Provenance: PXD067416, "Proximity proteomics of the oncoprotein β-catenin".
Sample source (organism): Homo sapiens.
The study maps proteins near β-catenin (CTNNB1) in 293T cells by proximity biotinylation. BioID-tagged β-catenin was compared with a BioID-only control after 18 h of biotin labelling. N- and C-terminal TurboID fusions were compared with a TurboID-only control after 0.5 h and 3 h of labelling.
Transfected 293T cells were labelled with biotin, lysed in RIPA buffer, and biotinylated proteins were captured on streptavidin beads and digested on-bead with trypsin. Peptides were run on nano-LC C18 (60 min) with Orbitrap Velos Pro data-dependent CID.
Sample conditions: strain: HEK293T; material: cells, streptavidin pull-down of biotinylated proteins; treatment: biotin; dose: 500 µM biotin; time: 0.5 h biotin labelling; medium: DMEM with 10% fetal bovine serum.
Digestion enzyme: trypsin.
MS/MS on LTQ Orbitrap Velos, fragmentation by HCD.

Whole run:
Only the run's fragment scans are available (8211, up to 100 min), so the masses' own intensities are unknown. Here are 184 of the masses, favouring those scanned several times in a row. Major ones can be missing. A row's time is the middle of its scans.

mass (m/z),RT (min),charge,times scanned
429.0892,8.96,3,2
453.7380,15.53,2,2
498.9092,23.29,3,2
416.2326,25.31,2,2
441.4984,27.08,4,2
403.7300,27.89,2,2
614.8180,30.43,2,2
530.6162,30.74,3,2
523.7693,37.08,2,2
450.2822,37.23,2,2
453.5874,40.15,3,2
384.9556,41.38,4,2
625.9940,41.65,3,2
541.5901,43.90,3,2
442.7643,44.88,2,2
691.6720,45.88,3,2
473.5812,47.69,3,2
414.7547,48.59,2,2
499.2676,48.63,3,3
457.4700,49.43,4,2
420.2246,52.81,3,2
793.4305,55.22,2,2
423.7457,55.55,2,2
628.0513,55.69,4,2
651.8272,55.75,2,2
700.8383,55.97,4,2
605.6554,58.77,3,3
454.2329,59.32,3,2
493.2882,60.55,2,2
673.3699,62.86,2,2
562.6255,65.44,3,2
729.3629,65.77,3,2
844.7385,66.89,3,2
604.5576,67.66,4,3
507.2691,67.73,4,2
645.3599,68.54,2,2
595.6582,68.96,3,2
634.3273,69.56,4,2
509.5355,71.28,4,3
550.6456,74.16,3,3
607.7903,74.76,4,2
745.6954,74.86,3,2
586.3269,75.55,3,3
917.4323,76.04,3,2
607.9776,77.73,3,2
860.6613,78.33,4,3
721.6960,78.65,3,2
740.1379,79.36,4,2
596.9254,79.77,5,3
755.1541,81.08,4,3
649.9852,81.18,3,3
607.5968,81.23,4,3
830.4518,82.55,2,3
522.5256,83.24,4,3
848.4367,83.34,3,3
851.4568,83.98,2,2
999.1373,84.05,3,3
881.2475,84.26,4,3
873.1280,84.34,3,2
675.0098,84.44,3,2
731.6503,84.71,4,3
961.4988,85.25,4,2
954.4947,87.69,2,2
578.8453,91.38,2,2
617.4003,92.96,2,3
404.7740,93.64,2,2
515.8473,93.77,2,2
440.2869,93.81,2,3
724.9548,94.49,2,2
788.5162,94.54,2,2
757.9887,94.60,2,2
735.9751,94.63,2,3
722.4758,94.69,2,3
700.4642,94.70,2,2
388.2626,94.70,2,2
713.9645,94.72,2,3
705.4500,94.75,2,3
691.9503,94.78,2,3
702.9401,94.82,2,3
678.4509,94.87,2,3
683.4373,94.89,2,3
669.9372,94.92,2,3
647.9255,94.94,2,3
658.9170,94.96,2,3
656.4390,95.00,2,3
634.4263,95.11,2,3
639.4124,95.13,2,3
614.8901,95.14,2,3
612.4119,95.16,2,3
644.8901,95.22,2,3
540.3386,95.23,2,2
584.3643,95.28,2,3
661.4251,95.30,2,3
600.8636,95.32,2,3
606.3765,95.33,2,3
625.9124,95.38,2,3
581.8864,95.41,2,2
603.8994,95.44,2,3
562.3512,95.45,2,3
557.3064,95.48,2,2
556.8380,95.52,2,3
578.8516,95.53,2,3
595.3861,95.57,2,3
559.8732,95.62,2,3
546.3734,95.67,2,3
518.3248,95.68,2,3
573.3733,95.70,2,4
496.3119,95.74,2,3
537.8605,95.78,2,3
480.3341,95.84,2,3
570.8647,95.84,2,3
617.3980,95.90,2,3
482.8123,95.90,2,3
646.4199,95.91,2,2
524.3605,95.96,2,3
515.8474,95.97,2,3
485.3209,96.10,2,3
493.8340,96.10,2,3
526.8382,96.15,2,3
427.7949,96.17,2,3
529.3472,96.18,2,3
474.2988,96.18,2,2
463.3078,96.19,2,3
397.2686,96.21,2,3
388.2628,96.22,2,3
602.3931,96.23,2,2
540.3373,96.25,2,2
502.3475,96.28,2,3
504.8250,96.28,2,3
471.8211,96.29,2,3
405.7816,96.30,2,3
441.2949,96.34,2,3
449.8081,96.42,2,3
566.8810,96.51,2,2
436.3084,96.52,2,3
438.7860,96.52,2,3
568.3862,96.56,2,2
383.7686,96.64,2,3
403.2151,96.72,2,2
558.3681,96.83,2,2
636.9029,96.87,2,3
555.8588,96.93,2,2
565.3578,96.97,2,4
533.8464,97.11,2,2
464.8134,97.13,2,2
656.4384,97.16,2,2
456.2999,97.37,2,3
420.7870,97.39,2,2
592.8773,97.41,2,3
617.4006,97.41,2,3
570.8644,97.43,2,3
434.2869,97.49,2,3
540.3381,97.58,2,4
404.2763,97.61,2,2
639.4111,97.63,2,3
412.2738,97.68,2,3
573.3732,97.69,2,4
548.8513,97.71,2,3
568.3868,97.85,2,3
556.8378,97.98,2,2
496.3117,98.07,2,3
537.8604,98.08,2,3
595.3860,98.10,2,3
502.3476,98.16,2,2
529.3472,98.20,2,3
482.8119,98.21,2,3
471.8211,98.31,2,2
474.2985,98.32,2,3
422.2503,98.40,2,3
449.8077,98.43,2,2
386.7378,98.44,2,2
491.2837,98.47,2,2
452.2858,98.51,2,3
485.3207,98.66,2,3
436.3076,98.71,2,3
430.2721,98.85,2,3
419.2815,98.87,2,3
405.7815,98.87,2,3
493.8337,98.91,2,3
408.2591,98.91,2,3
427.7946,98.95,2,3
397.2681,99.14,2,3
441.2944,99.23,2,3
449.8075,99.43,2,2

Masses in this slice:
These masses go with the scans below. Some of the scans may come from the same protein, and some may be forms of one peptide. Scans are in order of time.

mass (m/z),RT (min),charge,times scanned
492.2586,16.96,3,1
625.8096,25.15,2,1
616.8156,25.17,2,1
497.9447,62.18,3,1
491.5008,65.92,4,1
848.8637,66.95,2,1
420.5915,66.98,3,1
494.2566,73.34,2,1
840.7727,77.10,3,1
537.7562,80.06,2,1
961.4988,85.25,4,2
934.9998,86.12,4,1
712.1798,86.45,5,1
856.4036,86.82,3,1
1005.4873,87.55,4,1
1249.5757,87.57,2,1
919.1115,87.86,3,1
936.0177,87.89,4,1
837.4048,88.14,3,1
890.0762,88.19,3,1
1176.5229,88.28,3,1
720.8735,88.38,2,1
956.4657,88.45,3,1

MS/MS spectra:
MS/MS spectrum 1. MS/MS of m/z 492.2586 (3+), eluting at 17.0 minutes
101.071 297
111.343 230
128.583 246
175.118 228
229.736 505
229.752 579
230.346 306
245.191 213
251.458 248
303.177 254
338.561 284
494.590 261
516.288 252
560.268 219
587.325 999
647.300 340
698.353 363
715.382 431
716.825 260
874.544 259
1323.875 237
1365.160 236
Identified fragments:
y1 +R	175.118
y2 +Q	303.177
y4 +NV	516.288
y5 +A	587.325
y6 +Q	715.382
b5	560.268
b6 +S	647.300
y6-NH3	698.353
immonium Q	101.071
Best match: NKSTESLQANVQR
Assignment confidence: 0.99
From: Large ribosomal subunit protein eL13 (RPL13, P26373)

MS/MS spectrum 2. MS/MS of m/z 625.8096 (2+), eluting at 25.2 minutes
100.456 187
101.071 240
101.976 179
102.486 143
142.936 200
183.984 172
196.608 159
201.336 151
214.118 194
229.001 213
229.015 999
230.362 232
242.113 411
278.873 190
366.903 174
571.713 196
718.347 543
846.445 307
Identified fragments:
y8	718.347
y9 +K	846.445
b2 +[+42.0106]-AQ	242.113
a2	214.118
immonium Q	101.071
Best match: [+42.0106]-AQYKGAASEAGR
Assignment confidence: 0.90
From: Protein FAM50A (FAM50A, Q14320)

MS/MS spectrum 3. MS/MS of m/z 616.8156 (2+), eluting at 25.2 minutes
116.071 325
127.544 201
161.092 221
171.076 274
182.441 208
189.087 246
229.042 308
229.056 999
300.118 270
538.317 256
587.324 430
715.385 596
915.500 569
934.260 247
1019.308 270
Identified fragments:
y5	587.324
y6 +Q	715.385
y8 +SL	915.500
b2 +ST	189.087
b2-H2O	171.076
b3-H2O	300.118
a2	161.092
Best match: STESLQANVQR
Assignment confidence: 0.90
From: Large ribosomal subunit protein eL13 (RPL13, P26373)

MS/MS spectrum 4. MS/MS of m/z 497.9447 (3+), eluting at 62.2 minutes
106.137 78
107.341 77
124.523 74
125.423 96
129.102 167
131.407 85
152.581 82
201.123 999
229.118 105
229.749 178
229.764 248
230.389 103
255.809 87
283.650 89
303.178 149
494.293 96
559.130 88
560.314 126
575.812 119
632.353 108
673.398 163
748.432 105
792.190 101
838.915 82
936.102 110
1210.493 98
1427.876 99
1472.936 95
Identified fragments:
y2 +QR	303.178
y4 +KE	560.314
y5 +I	673.398
y9 2+	575.812
y10 2+ +L	632.353
b2 +DI	229.118
a2	201.123
Best match: DILSFDKIKEQR
Assignment confidence: 0.90
From: Scaffold attachment factor B2 (SAFB2, Q14151)

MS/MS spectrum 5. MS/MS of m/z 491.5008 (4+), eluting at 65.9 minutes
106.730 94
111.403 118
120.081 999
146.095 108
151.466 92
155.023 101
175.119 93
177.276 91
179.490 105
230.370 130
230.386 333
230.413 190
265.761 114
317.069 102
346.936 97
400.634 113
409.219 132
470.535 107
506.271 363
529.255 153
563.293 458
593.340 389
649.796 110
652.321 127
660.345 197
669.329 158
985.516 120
Identified fragments:
y1 +R	175.119
y3 +SF	409.219
y4 +P	506.271
y5 +G	563.293
y6 +P	660.345
b10 2+	529.255
b12 2+ +VF	652.321
immonium F	120.081
Best match: DAGREGLRSDVFPGPSFR
Assignment confidence: 0.90
From: SURP and G-patch domain-containing protein 2 (SUGP2, Q8IX01)

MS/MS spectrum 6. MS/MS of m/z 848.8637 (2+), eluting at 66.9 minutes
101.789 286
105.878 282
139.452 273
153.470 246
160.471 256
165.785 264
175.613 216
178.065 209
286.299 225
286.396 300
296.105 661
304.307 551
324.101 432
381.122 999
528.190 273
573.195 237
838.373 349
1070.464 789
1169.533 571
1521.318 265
Identified fragments:
y8	838.373
y10 +TM	1070.464
y11 +V	1169.533
b2 +C[+57.0215]Y	324.101
b3 +G	381.122
b4 +F	528.190
a2	296.105
Best match: C[+57.0215]YGFVTMSTSDEATK
Assignment confidence: 0.90
From: Scaffold attachment factor B2 (SAFB2, Q14151)

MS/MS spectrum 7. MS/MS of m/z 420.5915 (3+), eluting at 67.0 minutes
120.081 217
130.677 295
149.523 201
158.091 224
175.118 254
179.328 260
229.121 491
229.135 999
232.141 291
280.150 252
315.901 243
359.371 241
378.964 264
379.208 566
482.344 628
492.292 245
Identified fragments:
y1 +R	175.118
y2 +G	232.141
y3 +F	379.208
y4 +L	492.292
b4	482.344
y1-NH3	158.091
immonium F	120.081
Best match: RILVATNLFGR
Assignment confidence: 0.99
From: Spliceosome RNA helicase DDX39B (DDX39B, Q13838) (or a close relative)

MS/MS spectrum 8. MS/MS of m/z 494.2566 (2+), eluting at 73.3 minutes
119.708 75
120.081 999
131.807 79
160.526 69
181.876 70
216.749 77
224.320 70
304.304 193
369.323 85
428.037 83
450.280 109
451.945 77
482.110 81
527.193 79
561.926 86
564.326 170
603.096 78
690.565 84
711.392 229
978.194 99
Identified fragments:
y3 +FRK	450.280
y4 +N	564.326
y5 +F	711.392
immonium F	120.081
Best match: [+42.0106]-SFFNFRK
Assignment confidence: 0.99
From: STE20-like serine/threonine-protein kinase (SLK, Q9H2G2)

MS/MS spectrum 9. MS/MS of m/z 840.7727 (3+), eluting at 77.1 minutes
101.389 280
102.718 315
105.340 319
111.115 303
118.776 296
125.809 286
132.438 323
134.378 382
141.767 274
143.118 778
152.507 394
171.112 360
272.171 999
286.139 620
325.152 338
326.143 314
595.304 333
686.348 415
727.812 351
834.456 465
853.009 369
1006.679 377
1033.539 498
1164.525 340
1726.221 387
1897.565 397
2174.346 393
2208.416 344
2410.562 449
Identified fragments:
y2 +PR	272.171
y6	686.348
y16 2+	834.456
b2 +GL	171.112
a2	143.118
int. LGD	286.139
Best match: GLLGDAPNDPRGGTLLSVTGEVEPR
Assignment confidence: 0.60
From: Cleavage stimulation factor subunit 2 (CSTF2, P33240) (or a close relative), if the peptide is right

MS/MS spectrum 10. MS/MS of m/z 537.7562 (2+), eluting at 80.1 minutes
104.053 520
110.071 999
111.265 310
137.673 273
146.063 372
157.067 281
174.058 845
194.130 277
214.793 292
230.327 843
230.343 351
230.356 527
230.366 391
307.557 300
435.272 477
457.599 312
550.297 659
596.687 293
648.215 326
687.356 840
Identified fragments:
y3 +LFR	435.272
y4 +D	550.297
y5 +H	687.356
b1 +[+42.0106]-M	174.058
a1	146.063
immonium M	104.053
immonium H	110.071
Best match: [+42.0106]-MDVHDLFR
Assignment confidence: 0.99
From: Probable ATP-dependent RNA helicase DDX52 (DDX52, Q9Y2R4)

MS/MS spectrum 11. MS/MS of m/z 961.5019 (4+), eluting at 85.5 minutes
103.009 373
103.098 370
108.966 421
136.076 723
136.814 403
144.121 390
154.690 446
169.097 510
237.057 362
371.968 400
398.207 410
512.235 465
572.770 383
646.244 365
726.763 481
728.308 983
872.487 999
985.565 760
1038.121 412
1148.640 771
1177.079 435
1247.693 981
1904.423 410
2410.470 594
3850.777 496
Identified fragments:
b9	872.487
b10 +I	985.565
b11 +Y	1148.640
b12 +V	1247.693
b2-NH3	169.097
int. PADDL	512.235
immonium Y	136.076
Best match: KGSITSVQAIYVPADDLTDPAPATTFAHLDATTVLSR
Assignment confidence: 0.60
From: ATP synthase F(1) complex subunit beta, mitochondrial (ATP5F1B, P06576), if the peptide is right

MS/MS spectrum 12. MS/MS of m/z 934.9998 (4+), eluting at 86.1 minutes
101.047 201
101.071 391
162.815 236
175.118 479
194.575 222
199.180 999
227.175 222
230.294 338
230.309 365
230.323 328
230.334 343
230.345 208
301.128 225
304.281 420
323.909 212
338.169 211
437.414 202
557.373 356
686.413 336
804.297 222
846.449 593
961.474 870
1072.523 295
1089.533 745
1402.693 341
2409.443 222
Identified fragments:
y1 +R	175.118
y5	557.373
y6 +E	686.413
y7 +C[+57.0215]	846.449
y8 +D	961.474
y9 +Q	1089.533
y12 +AEL	1402.693
b2 +IL	227.175
a2	199.180
immonium Q	101.071
Best match: ILQDGGLQVVEKQNLSKEELIAELQDC[+57.0215]EGLIVR
Assignment confidence: 0.90
From: D-3-phosphoglycerate dehydrogenase (PHGDH, O43175)

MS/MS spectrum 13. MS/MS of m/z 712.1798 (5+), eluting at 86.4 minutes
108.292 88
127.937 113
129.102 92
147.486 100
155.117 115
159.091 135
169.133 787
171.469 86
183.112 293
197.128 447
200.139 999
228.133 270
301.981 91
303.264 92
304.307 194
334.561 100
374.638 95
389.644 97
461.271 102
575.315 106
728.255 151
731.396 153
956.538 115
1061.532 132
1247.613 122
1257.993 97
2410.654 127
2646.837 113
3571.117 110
Identified fragments:
y5	461.271
y6 +N	575.315
y8 +GV	731.396
y11 +C[+57.0215]AV	1061.532
y12 +W	1247.613
b2 +NL	228.133
y1-H2O	129.102
a2	200.139
immonium W	159.091
Best match: NLPVPVYLRPLDEKDTSMKLWC[+57.0215]AVGVNLSGGK
Assignment confidence: 0.60
From: C-Jun-amino-terminal kinase-interacting protein 4 (SPAG9, O60271), if the peptide is right

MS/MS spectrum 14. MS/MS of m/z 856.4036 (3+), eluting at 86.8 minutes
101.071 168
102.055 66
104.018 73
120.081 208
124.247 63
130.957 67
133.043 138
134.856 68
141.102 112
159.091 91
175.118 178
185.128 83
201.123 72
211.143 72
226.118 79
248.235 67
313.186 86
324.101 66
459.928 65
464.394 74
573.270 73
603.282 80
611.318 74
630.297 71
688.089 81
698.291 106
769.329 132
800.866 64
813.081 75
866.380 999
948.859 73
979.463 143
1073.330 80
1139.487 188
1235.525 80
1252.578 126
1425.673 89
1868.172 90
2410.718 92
Identified fragments:
y1 +R	175.118
y5	698.291
y6 +A	769.329
y7 +P	866.380
y8 +L	979.463
y9 +C[+57.0215]	1139.487
y10 +L	1252.578
b2 +AL	185.128
b3 +Q	313.186
b5 +ME	573.270
int. SI	201.123
int. LP	211.143
int. YC[+57.0215]	324.101
immonium Q	101.071
immonium E	102.055
immonium C(cam)	133.043
Best match: ALQMEGLQEDSILC[+57.0215]LPAAYC[+57.0215]ER
Assignment confidence: 0.99
From: BCL-6 corepressor (BCOR, Q6W2J9)

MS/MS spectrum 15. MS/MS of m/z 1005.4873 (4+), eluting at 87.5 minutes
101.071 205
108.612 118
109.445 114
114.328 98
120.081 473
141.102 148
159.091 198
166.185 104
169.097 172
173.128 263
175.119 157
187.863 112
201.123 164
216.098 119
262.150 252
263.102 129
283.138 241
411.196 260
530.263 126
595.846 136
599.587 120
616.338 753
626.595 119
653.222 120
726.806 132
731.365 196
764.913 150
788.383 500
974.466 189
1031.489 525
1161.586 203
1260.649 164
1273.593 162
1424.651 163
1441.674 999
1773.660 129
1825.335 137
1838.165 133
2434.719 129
Identified fragments:
y1 +R	175.119
y2 +S	262.150
y6	616.338
y7 +D	731.365
y8 +G	788.383
y9 +W	974.466
y10 +G	1031.489
y12 +NQ	1273.593
y14 +PA	1441.674
b2 +SL	201.123
y14-NH3	1424.651
a2	173.128
int. PA-CO	141.102
int. PA	169.097
int. SQ	216.098
int. FD	263.102
int. PAN	283.138
int. PANQ	411.196
immonium Q	101.071
immonium F	120.081
immonium W	159.091
Best match: SLPPTFGPATLFNHFSSLFDSSQVPANQGWGDGPLSSR
Assignment confidence: 0.90
From: Ankyrin repeat and KH domain-containing protein 1 (ANKHD1, Q8IWZ3)

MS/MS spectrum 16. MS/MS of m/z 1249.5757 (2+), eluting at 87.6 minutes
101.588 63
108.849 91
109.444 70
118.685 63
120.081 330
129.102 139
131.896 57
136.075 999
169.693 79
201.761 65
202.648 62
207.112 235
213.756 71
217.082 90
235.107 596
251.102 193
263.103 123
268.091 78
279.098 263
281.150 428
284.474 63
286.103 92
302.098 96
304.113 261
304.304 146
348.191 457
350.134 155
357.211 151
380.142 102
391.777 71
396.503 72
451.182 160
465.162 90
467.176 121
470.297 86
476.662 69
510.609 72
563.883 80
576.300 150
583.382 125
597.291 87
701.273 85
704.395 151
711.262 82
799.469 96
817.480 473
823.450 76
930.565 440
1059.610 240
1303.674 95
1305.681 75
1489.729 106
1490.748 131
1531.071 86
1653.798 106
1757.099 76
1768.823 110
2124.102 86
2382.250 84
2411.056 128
Identified fragments:
y2 +YV	281.150
b2 +SF	235.107
b3 +I	348.191
b5 +LD	576.300
b6 +K	704.395
b7 +I	817.480
b8 +I	930.565
b9 +E	1059.610
b11 +ED	1303.674
b13 +DA	1489.729
b7-H2O	799.469
a2	207.112
int. TD	217.082
int. YD-CO	251.102
int. DF	263.103
int. YD	279.098
int. STD-H2O	286.103
int. DDA	302.098
int. STD	304.113
int. DAY	350.134
int. LDK	357.211
int. TDY	380.142
int. DFST	451.182
int. DDAY	465.162
int. STDY	467.176
int. ILDK	470.297
immonium F	120.081
immonium Y	136.075
Best match: SFILDKIIEEDDAYDFSTDYV
Assignment confidence: 0.99
From: Guanine nucleotide-binding protein-like 3 (GNL3, Q9BVP2)

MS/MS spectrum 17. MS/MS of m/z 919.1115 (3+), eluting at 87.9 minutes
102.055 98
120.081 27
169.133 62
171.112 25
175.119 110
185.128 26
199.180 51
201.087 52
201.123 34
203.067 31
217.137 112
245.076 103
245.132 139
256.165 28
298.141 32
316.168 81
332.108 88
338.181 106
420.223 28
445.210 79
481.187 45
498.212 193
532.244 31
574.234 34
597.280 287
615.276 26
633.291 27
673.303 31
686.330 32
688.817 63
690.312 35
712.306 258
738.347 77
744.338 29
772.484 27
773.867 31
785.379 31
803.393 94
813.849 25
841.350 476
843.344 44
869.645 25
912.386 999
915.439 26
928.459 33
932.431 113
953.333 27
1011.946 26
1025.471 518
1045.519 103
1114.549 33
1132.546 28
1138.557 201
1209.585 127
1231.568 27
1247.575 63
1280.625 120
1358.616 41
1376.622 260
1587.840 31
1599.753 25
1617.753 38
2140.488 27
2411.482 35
Identified fragments:
y1 +R	175.119
y2 +Y	338.181
y3 +C[+57.0215]	498.212
y4 +V	597.280
y5 +D	712.306
y6 +E	841.350
y7 +A	912.386
y8 +L	1025.471
y9 +L	1138.557
y10 +A	1209.585
y11 +A	1280.625
b2 +LM	245.132
b3 +A	316.168
b4 +E	445.210
b5 +S	532.244
b6 +T	633.291
b7 +G	690.312
b8 +L	803.393
b9 +E	932.431
b10 +L	1045.519
b11 +S	1132.546
b12 +D	1247.575
b13 +E	1376.622
b16 +VAA	1617.753
y3-NH3	481.187
b6-H2O	615.276
b8-H2O	785.379
b11-H2O	1114.549
b13-H2O	1358.616
b16-H2O	1599.753
a2	217.137
int. GL	171.112
int. AL	185.128
int. AE	201.087
int. LS	201.123
int. SD	203.067
int. DE	245.076
int. AAL	256.165
int. SDE	332.108
immonium E	102.055
Best match: LMAESTGLELSDEVAALLAEDVC[+57.0215]YR
Assignment confidence: 0.99
From: TAF6-like RNA polymerase II p300/CBP-associated factor-associated factor 65 kDa subunit 6L (TAF6L, Q9Y6J9)

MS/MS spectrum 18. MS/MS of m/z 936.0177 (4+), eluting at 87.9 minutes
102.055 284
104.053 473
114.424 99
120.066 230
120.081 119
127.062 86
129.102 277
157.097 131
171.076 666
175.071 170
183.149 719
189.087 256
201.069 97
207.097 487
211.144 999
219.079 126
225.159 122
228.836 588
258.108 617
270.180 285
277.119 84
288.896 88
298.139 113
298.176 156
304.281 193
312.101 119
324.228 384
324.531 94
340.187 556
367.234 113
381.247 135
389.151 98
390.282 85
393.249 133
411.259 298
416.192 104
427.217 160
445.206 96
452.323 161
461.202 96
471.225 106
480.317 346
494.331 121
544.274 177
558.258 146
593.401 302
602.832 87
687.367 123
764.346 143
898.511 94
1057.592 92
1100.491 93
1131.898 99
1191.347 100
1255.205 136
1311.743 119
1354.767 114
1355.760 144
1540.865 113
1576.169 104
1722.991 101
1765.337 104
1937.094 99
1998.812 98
Identified fragments:
y1 +T	120.066
y2 +S	207.097
y7	764.346
b2 +VG	157.097
b3 +L	270.180
b4 +P	367.234
b5 +L	480.317
b6 +L	593.401
y1-H2O	102.055
y2-H2O	189.087
a2	129.102
a5	452.323
int. PEA	298.139
int. LSP	298.176
int. LPL	324.228
int. PLE	340.187
int. GLPL	381.247
int. PLLS	411.259
int. LSPE	427.217
int. PEAF	445.206
int. SPEF	461.202
int. PLEM	471.225
int. PEAFV	544.274
int. PLEMS	558.258
immonium M	104.053
immonium F	120.081
Best match: VGLPLLSPEFLLTGVLKQEAKPEAFVLSPLEMSST
Assignment confidence: 0.60
From: Mediator of DNA damage checkpoint protein 1 (MDC1, Q14676), if the peptide is right

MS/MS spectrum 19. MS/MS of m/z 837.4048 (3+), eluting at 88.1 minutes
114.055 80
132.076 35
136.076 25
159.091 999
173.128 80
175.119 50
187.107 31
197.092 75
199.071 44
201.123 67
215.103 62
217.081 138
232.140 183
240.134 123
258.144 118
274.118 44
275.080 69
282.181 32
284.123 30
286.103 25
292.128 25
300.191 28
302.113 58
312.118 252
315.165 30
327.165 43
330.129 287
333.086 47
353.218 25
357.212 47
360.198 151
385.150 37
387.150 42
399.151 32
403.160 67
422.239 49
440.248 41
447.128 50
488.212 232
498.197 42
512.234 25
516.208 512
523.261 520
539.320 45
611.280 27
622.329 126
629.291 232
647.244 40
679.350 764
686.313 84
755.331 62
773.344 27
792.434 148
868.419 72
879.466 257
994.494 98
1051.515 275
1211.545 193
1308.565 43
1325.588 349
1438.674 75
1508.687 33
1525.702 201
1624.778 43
Identified fragments:
y1 +R	175.119
y2 +G	232.140
y3 +Q	360.198
y4 +Y	523.261
y5 +V	622.329
y6 +G	679.350
y7 +L	792.434
y8 +S	879.466
y9 +D	994.494
y10 +G	1051.515
y11 +C[+57.0215]	1211.545
y12 +N	1325.588
y13 +I	1438.674
y14 +S	1525.702
y15 +V	1624.778
b1 +[+42.0106]-A	114.055
b2 +T	215.103
b3 +D	330.129
b4 +W	516.208
b5 +L	629.291
b6 +G	686.313
b7 +S	773.344
y12-NH3	1308.565
y14-NH3	1508.687
b2-H2O	197.092
b3-H2O	312.118
b4-H2O	498.197
b5-H2O	611.280
b7-H2O	755.331
b8-H2O	868.419
a2	187.107
a4	488.212
int. SI-CO	173.128
int. TD-H2O	199.071
int. SI	201.123
int. TD	217.081
int. LGS-H2O	240.134
int. LGS	258.144
int. DW-CO	274.118
int. NC[+57.0215]	275.080
int. SIV-H2O	282.181
int. YQ	292.128
int. SIV	300.191
int. DW	302.113
int. SIN	315.165
int. C[+57.0215]GD	333.086
int. GSIV	357.212
int. TDW-H2O	385.150
int. TDW	403.160
int. NC[+57.0215]GD	447.128
immonium Y	136.076
immonium W	159.091
Best match: [+42.0106]-ATDWLGSIVSINC[+57.0215]GDSLGVYQGR
Assignment confidence: 0.99
From: Enhancer of mRNA-decapping protein 3 (EDC3, Q96F86)

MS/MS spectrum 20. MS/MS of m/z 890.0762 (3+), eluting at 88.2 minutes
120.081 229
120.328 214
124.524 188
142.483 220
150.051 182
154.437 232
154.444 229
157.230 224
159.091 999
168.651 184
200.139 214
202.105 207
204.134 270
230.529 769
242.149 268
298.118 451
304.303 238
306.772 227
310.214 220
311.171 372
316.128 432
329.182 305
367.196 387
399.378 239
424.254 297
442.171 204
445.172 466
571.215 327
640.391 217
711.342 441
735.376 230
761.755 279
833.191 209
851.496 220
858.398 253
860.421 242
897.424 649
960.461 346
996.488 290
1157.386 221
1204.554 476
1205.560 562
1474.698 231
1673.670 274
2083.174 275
Identified fragments:
y2 +GK	204.134
y3 +Y	367.196
y6 +SAW	711.342
y7 +W	897.424
y8 +V	996.488
b2 +[+42.0106]-SW	316.128
b3 +E	445.172
b2-H2O	298.118
b5-H2O	571.215
immonium W	159.091
Best match: [+42.0106]-SWESGAGPGLGSQGMDLVWSAWYGK
Assignment confidence: 0.90
From: Ribosomal biogenesis protein LAS1L (LAS1L, Q9Y4W2)

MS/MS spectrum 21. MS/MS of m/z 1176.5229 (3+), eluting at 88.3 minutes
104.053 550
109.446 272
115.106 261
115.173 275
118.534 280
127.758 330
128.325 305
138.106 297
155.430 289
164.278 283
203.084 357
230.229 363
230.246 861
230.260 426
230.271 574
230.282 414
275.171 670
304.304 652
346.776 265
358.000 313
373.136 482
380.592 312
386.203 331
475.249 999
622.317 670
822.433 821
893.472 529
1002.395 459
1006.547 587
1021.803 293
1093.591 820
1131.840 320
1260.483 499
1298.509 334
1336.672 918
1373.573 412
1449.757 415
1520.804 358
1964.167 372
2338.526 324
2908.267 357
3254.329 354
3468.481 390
Identified fragments:
y2 +QK	275.171
y4 +AE	475.249
y5 +F	622.317
y7 +SL	822.433
y8 +A	893.472
y9 +L	1006.547
y10 +S	1093.591
y12 +DQ	1336.672
y13 +L	1449.757
y14 +A	1520.804
b10	1002.395
b12 +EE	1260.483
b13 +L	1373.573
y3-H2O	386.203
int. AM	203.084
int. ENE	373.136
immonium M	104.053
Best match: ALGGEDSENEEELGDEAMMALDQSLASLFAEQK
Assignment confidence: 0.90
From: Myb-binding protein 1A (MYBBP1A, Q9BQG0)

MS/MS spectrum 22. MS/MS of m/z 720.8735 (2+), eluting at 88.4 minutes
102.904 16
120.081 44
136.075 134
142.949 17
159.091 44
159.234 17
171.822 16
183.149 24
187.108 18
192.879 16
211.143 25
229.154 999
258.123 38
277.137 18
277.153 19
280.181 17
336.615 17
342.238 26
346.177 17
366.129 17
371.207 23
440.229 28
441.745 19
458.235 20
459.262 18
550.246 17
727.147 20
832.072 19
Identified fragments:
y2 +PL	229.154
y3 +L	342.238
b2 +WA	258.123
b3 +L	371.207
b4 +S	458.235
y2-H2O	211.143
b4-H2O	440.229
int. LY	277.153
int. SDY	366.129
immonium Y	136.075
immonium W	159.091
Best match: WALSDYSLYLPL
Assignment confidence: 0.90
From: TAF6-like RNA polymerase II p300/CBP-associated factor-associated factor 65 kDa subunit 6L (TAF6L, Q9Y6J9)

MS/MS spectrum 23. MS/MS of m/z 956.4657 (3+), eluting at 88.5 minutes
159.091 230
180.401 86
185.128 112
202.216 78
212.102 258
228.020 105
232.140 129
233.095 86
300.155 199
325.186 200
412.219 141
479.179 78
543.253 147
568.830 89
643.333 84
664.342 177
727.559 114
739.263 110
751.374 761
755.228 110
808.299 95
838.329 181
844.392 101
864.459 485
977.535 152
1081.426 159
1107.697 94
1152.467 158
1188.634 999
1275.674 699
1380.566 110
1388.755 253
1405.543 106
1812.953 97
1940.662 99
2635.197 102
Identified fragments:
y2 +GR	232.140
y6	664.342
y7 +S	751.374
y8 +I	864.459
y9 +L	977.535
y11 +PN	1188.634
y12 +S	1275.674
y13 +L	1388.755
b6	739.263
b7 +V	838.329
b9 +GW	1081.426
b10 +A	1152.467
b12 +LD	1380.566
a2	233.095
int. AL	185.128
int. PN	212.102
int. ALD	300.155
int. PNL	325.186
int. LSPN	412.219
int. DTDF	479.179
immonium W	159.091
Best match: MEDTDFVGWALDVLSPNLISTSMLGR
Assignment confidence: 0.90
From: Ribonuclease H2 subunit A (RNASEH2A, O75792)

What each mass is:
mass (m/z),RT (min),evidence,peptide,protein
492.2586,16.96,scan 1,NKSTESLQANVQR,RPL13
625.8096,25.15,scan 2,[+42.0106]-AQYKGAASEAGR,FAM50A
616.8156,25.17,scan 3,STESLQANVQR,RPL13
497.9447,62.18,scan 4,DILSFDKIKEQR,SAFB2
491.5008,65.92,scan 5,DAGREGLRSDVFPGPSFR,SUGP2
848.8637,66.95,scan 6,C[+57.0215]YGFVTMSTSDEATK,SAFB2
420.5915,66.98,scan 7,RILVATNLFGR,DDX39B (or a close relative)
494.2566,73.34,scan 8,[+42.0106]-SFFNFRK,SLK
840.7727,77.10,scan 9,GLLGDAPNDPRGGTLLSVTGEVEPR (uncertain),"CSTF2 (or a close relative), if the peptide is right"
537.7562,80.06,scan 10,[+42.0106]-MDVHDLFR,DDX52
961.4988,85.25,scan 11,KGSITSVQAIYVPADDLTDPAPATTFAHLDATTVLSR (uncertain),"ATP5F1B, if the peptide is right"
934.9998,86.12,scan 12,ILQDGGLQVVEKQNLSKEELIAELQDC[+57.0215]EGLIVR,PHGDH
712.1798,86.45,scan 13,NLPVPVYLRPLDEKDTSMKLWC[+57.0215]AVGVNLSGGK (uncertain),"SPAG9, if the peptide is right"
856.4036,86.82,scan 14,ALQMEGLQEDSILC[+57.0215]LPAAYC[+57.0215]ER,BCOR
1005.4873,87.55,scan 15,SLPPTFGPATLFNHFSSLFDSSQVPANQGWGDGPLSSR,ANKHD1
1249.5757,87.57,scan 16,SFILDKIIEEDDAYDFSTDYV,GNL3
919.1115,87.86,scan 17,LMAESTGLELSDEVAALLAEDVC[+57.0215]YR,TAF6L
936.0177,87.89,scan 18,VGLPLLSPEFLLTGVLKQEAKPEAFVLSPLEMSST (uncertain),"MDC1, if the peptide is right"
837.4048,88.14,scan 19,[+42.0106]-ATDWLGSIVSINC[+57.0215]GDSLGVYQGR,EDC3
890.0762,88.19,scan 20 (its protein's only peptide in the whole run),[+42.0106]-SWESGAGPGLGSQGMDLVWSAWYGK,LAS1L (rests on one peptide)
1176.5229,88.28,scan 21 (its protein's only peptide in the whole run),ALGGEDSENEEELGDEAMMALDQSLASLFAEQK,MYBBP1A (rests on one peptide)
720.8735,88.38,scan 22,WALSDYSLYLPL,TAF6L
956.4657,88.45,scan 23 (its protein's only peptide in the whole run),MEDTDFVGWALDVLSPNLISTSMLGR,RNASEH2A (rests on one peptide)

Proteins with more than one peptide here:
- Scans 1 and 3: 2 peptides of Large ribosomal subunit protein eL13 (RPL13, P26373). These scans cover residues 104-116 of its 211 residues.
- Scans 4 and 6: 2 peptides of Scaffold attachment factor B2 (SAFB2, Q14151). These scans cover residues 449-463 and 610-621 of its 953 residues.
- Scans 17 and 22: 2 peptides of TAF6-like RNA polymerase II p300/CBP-associated factor-associated factor 65 kDa subunit 6L (TAF6L, Q9Y6J9). These scans cover residues 19-43 and 611-622 of its 622 residues.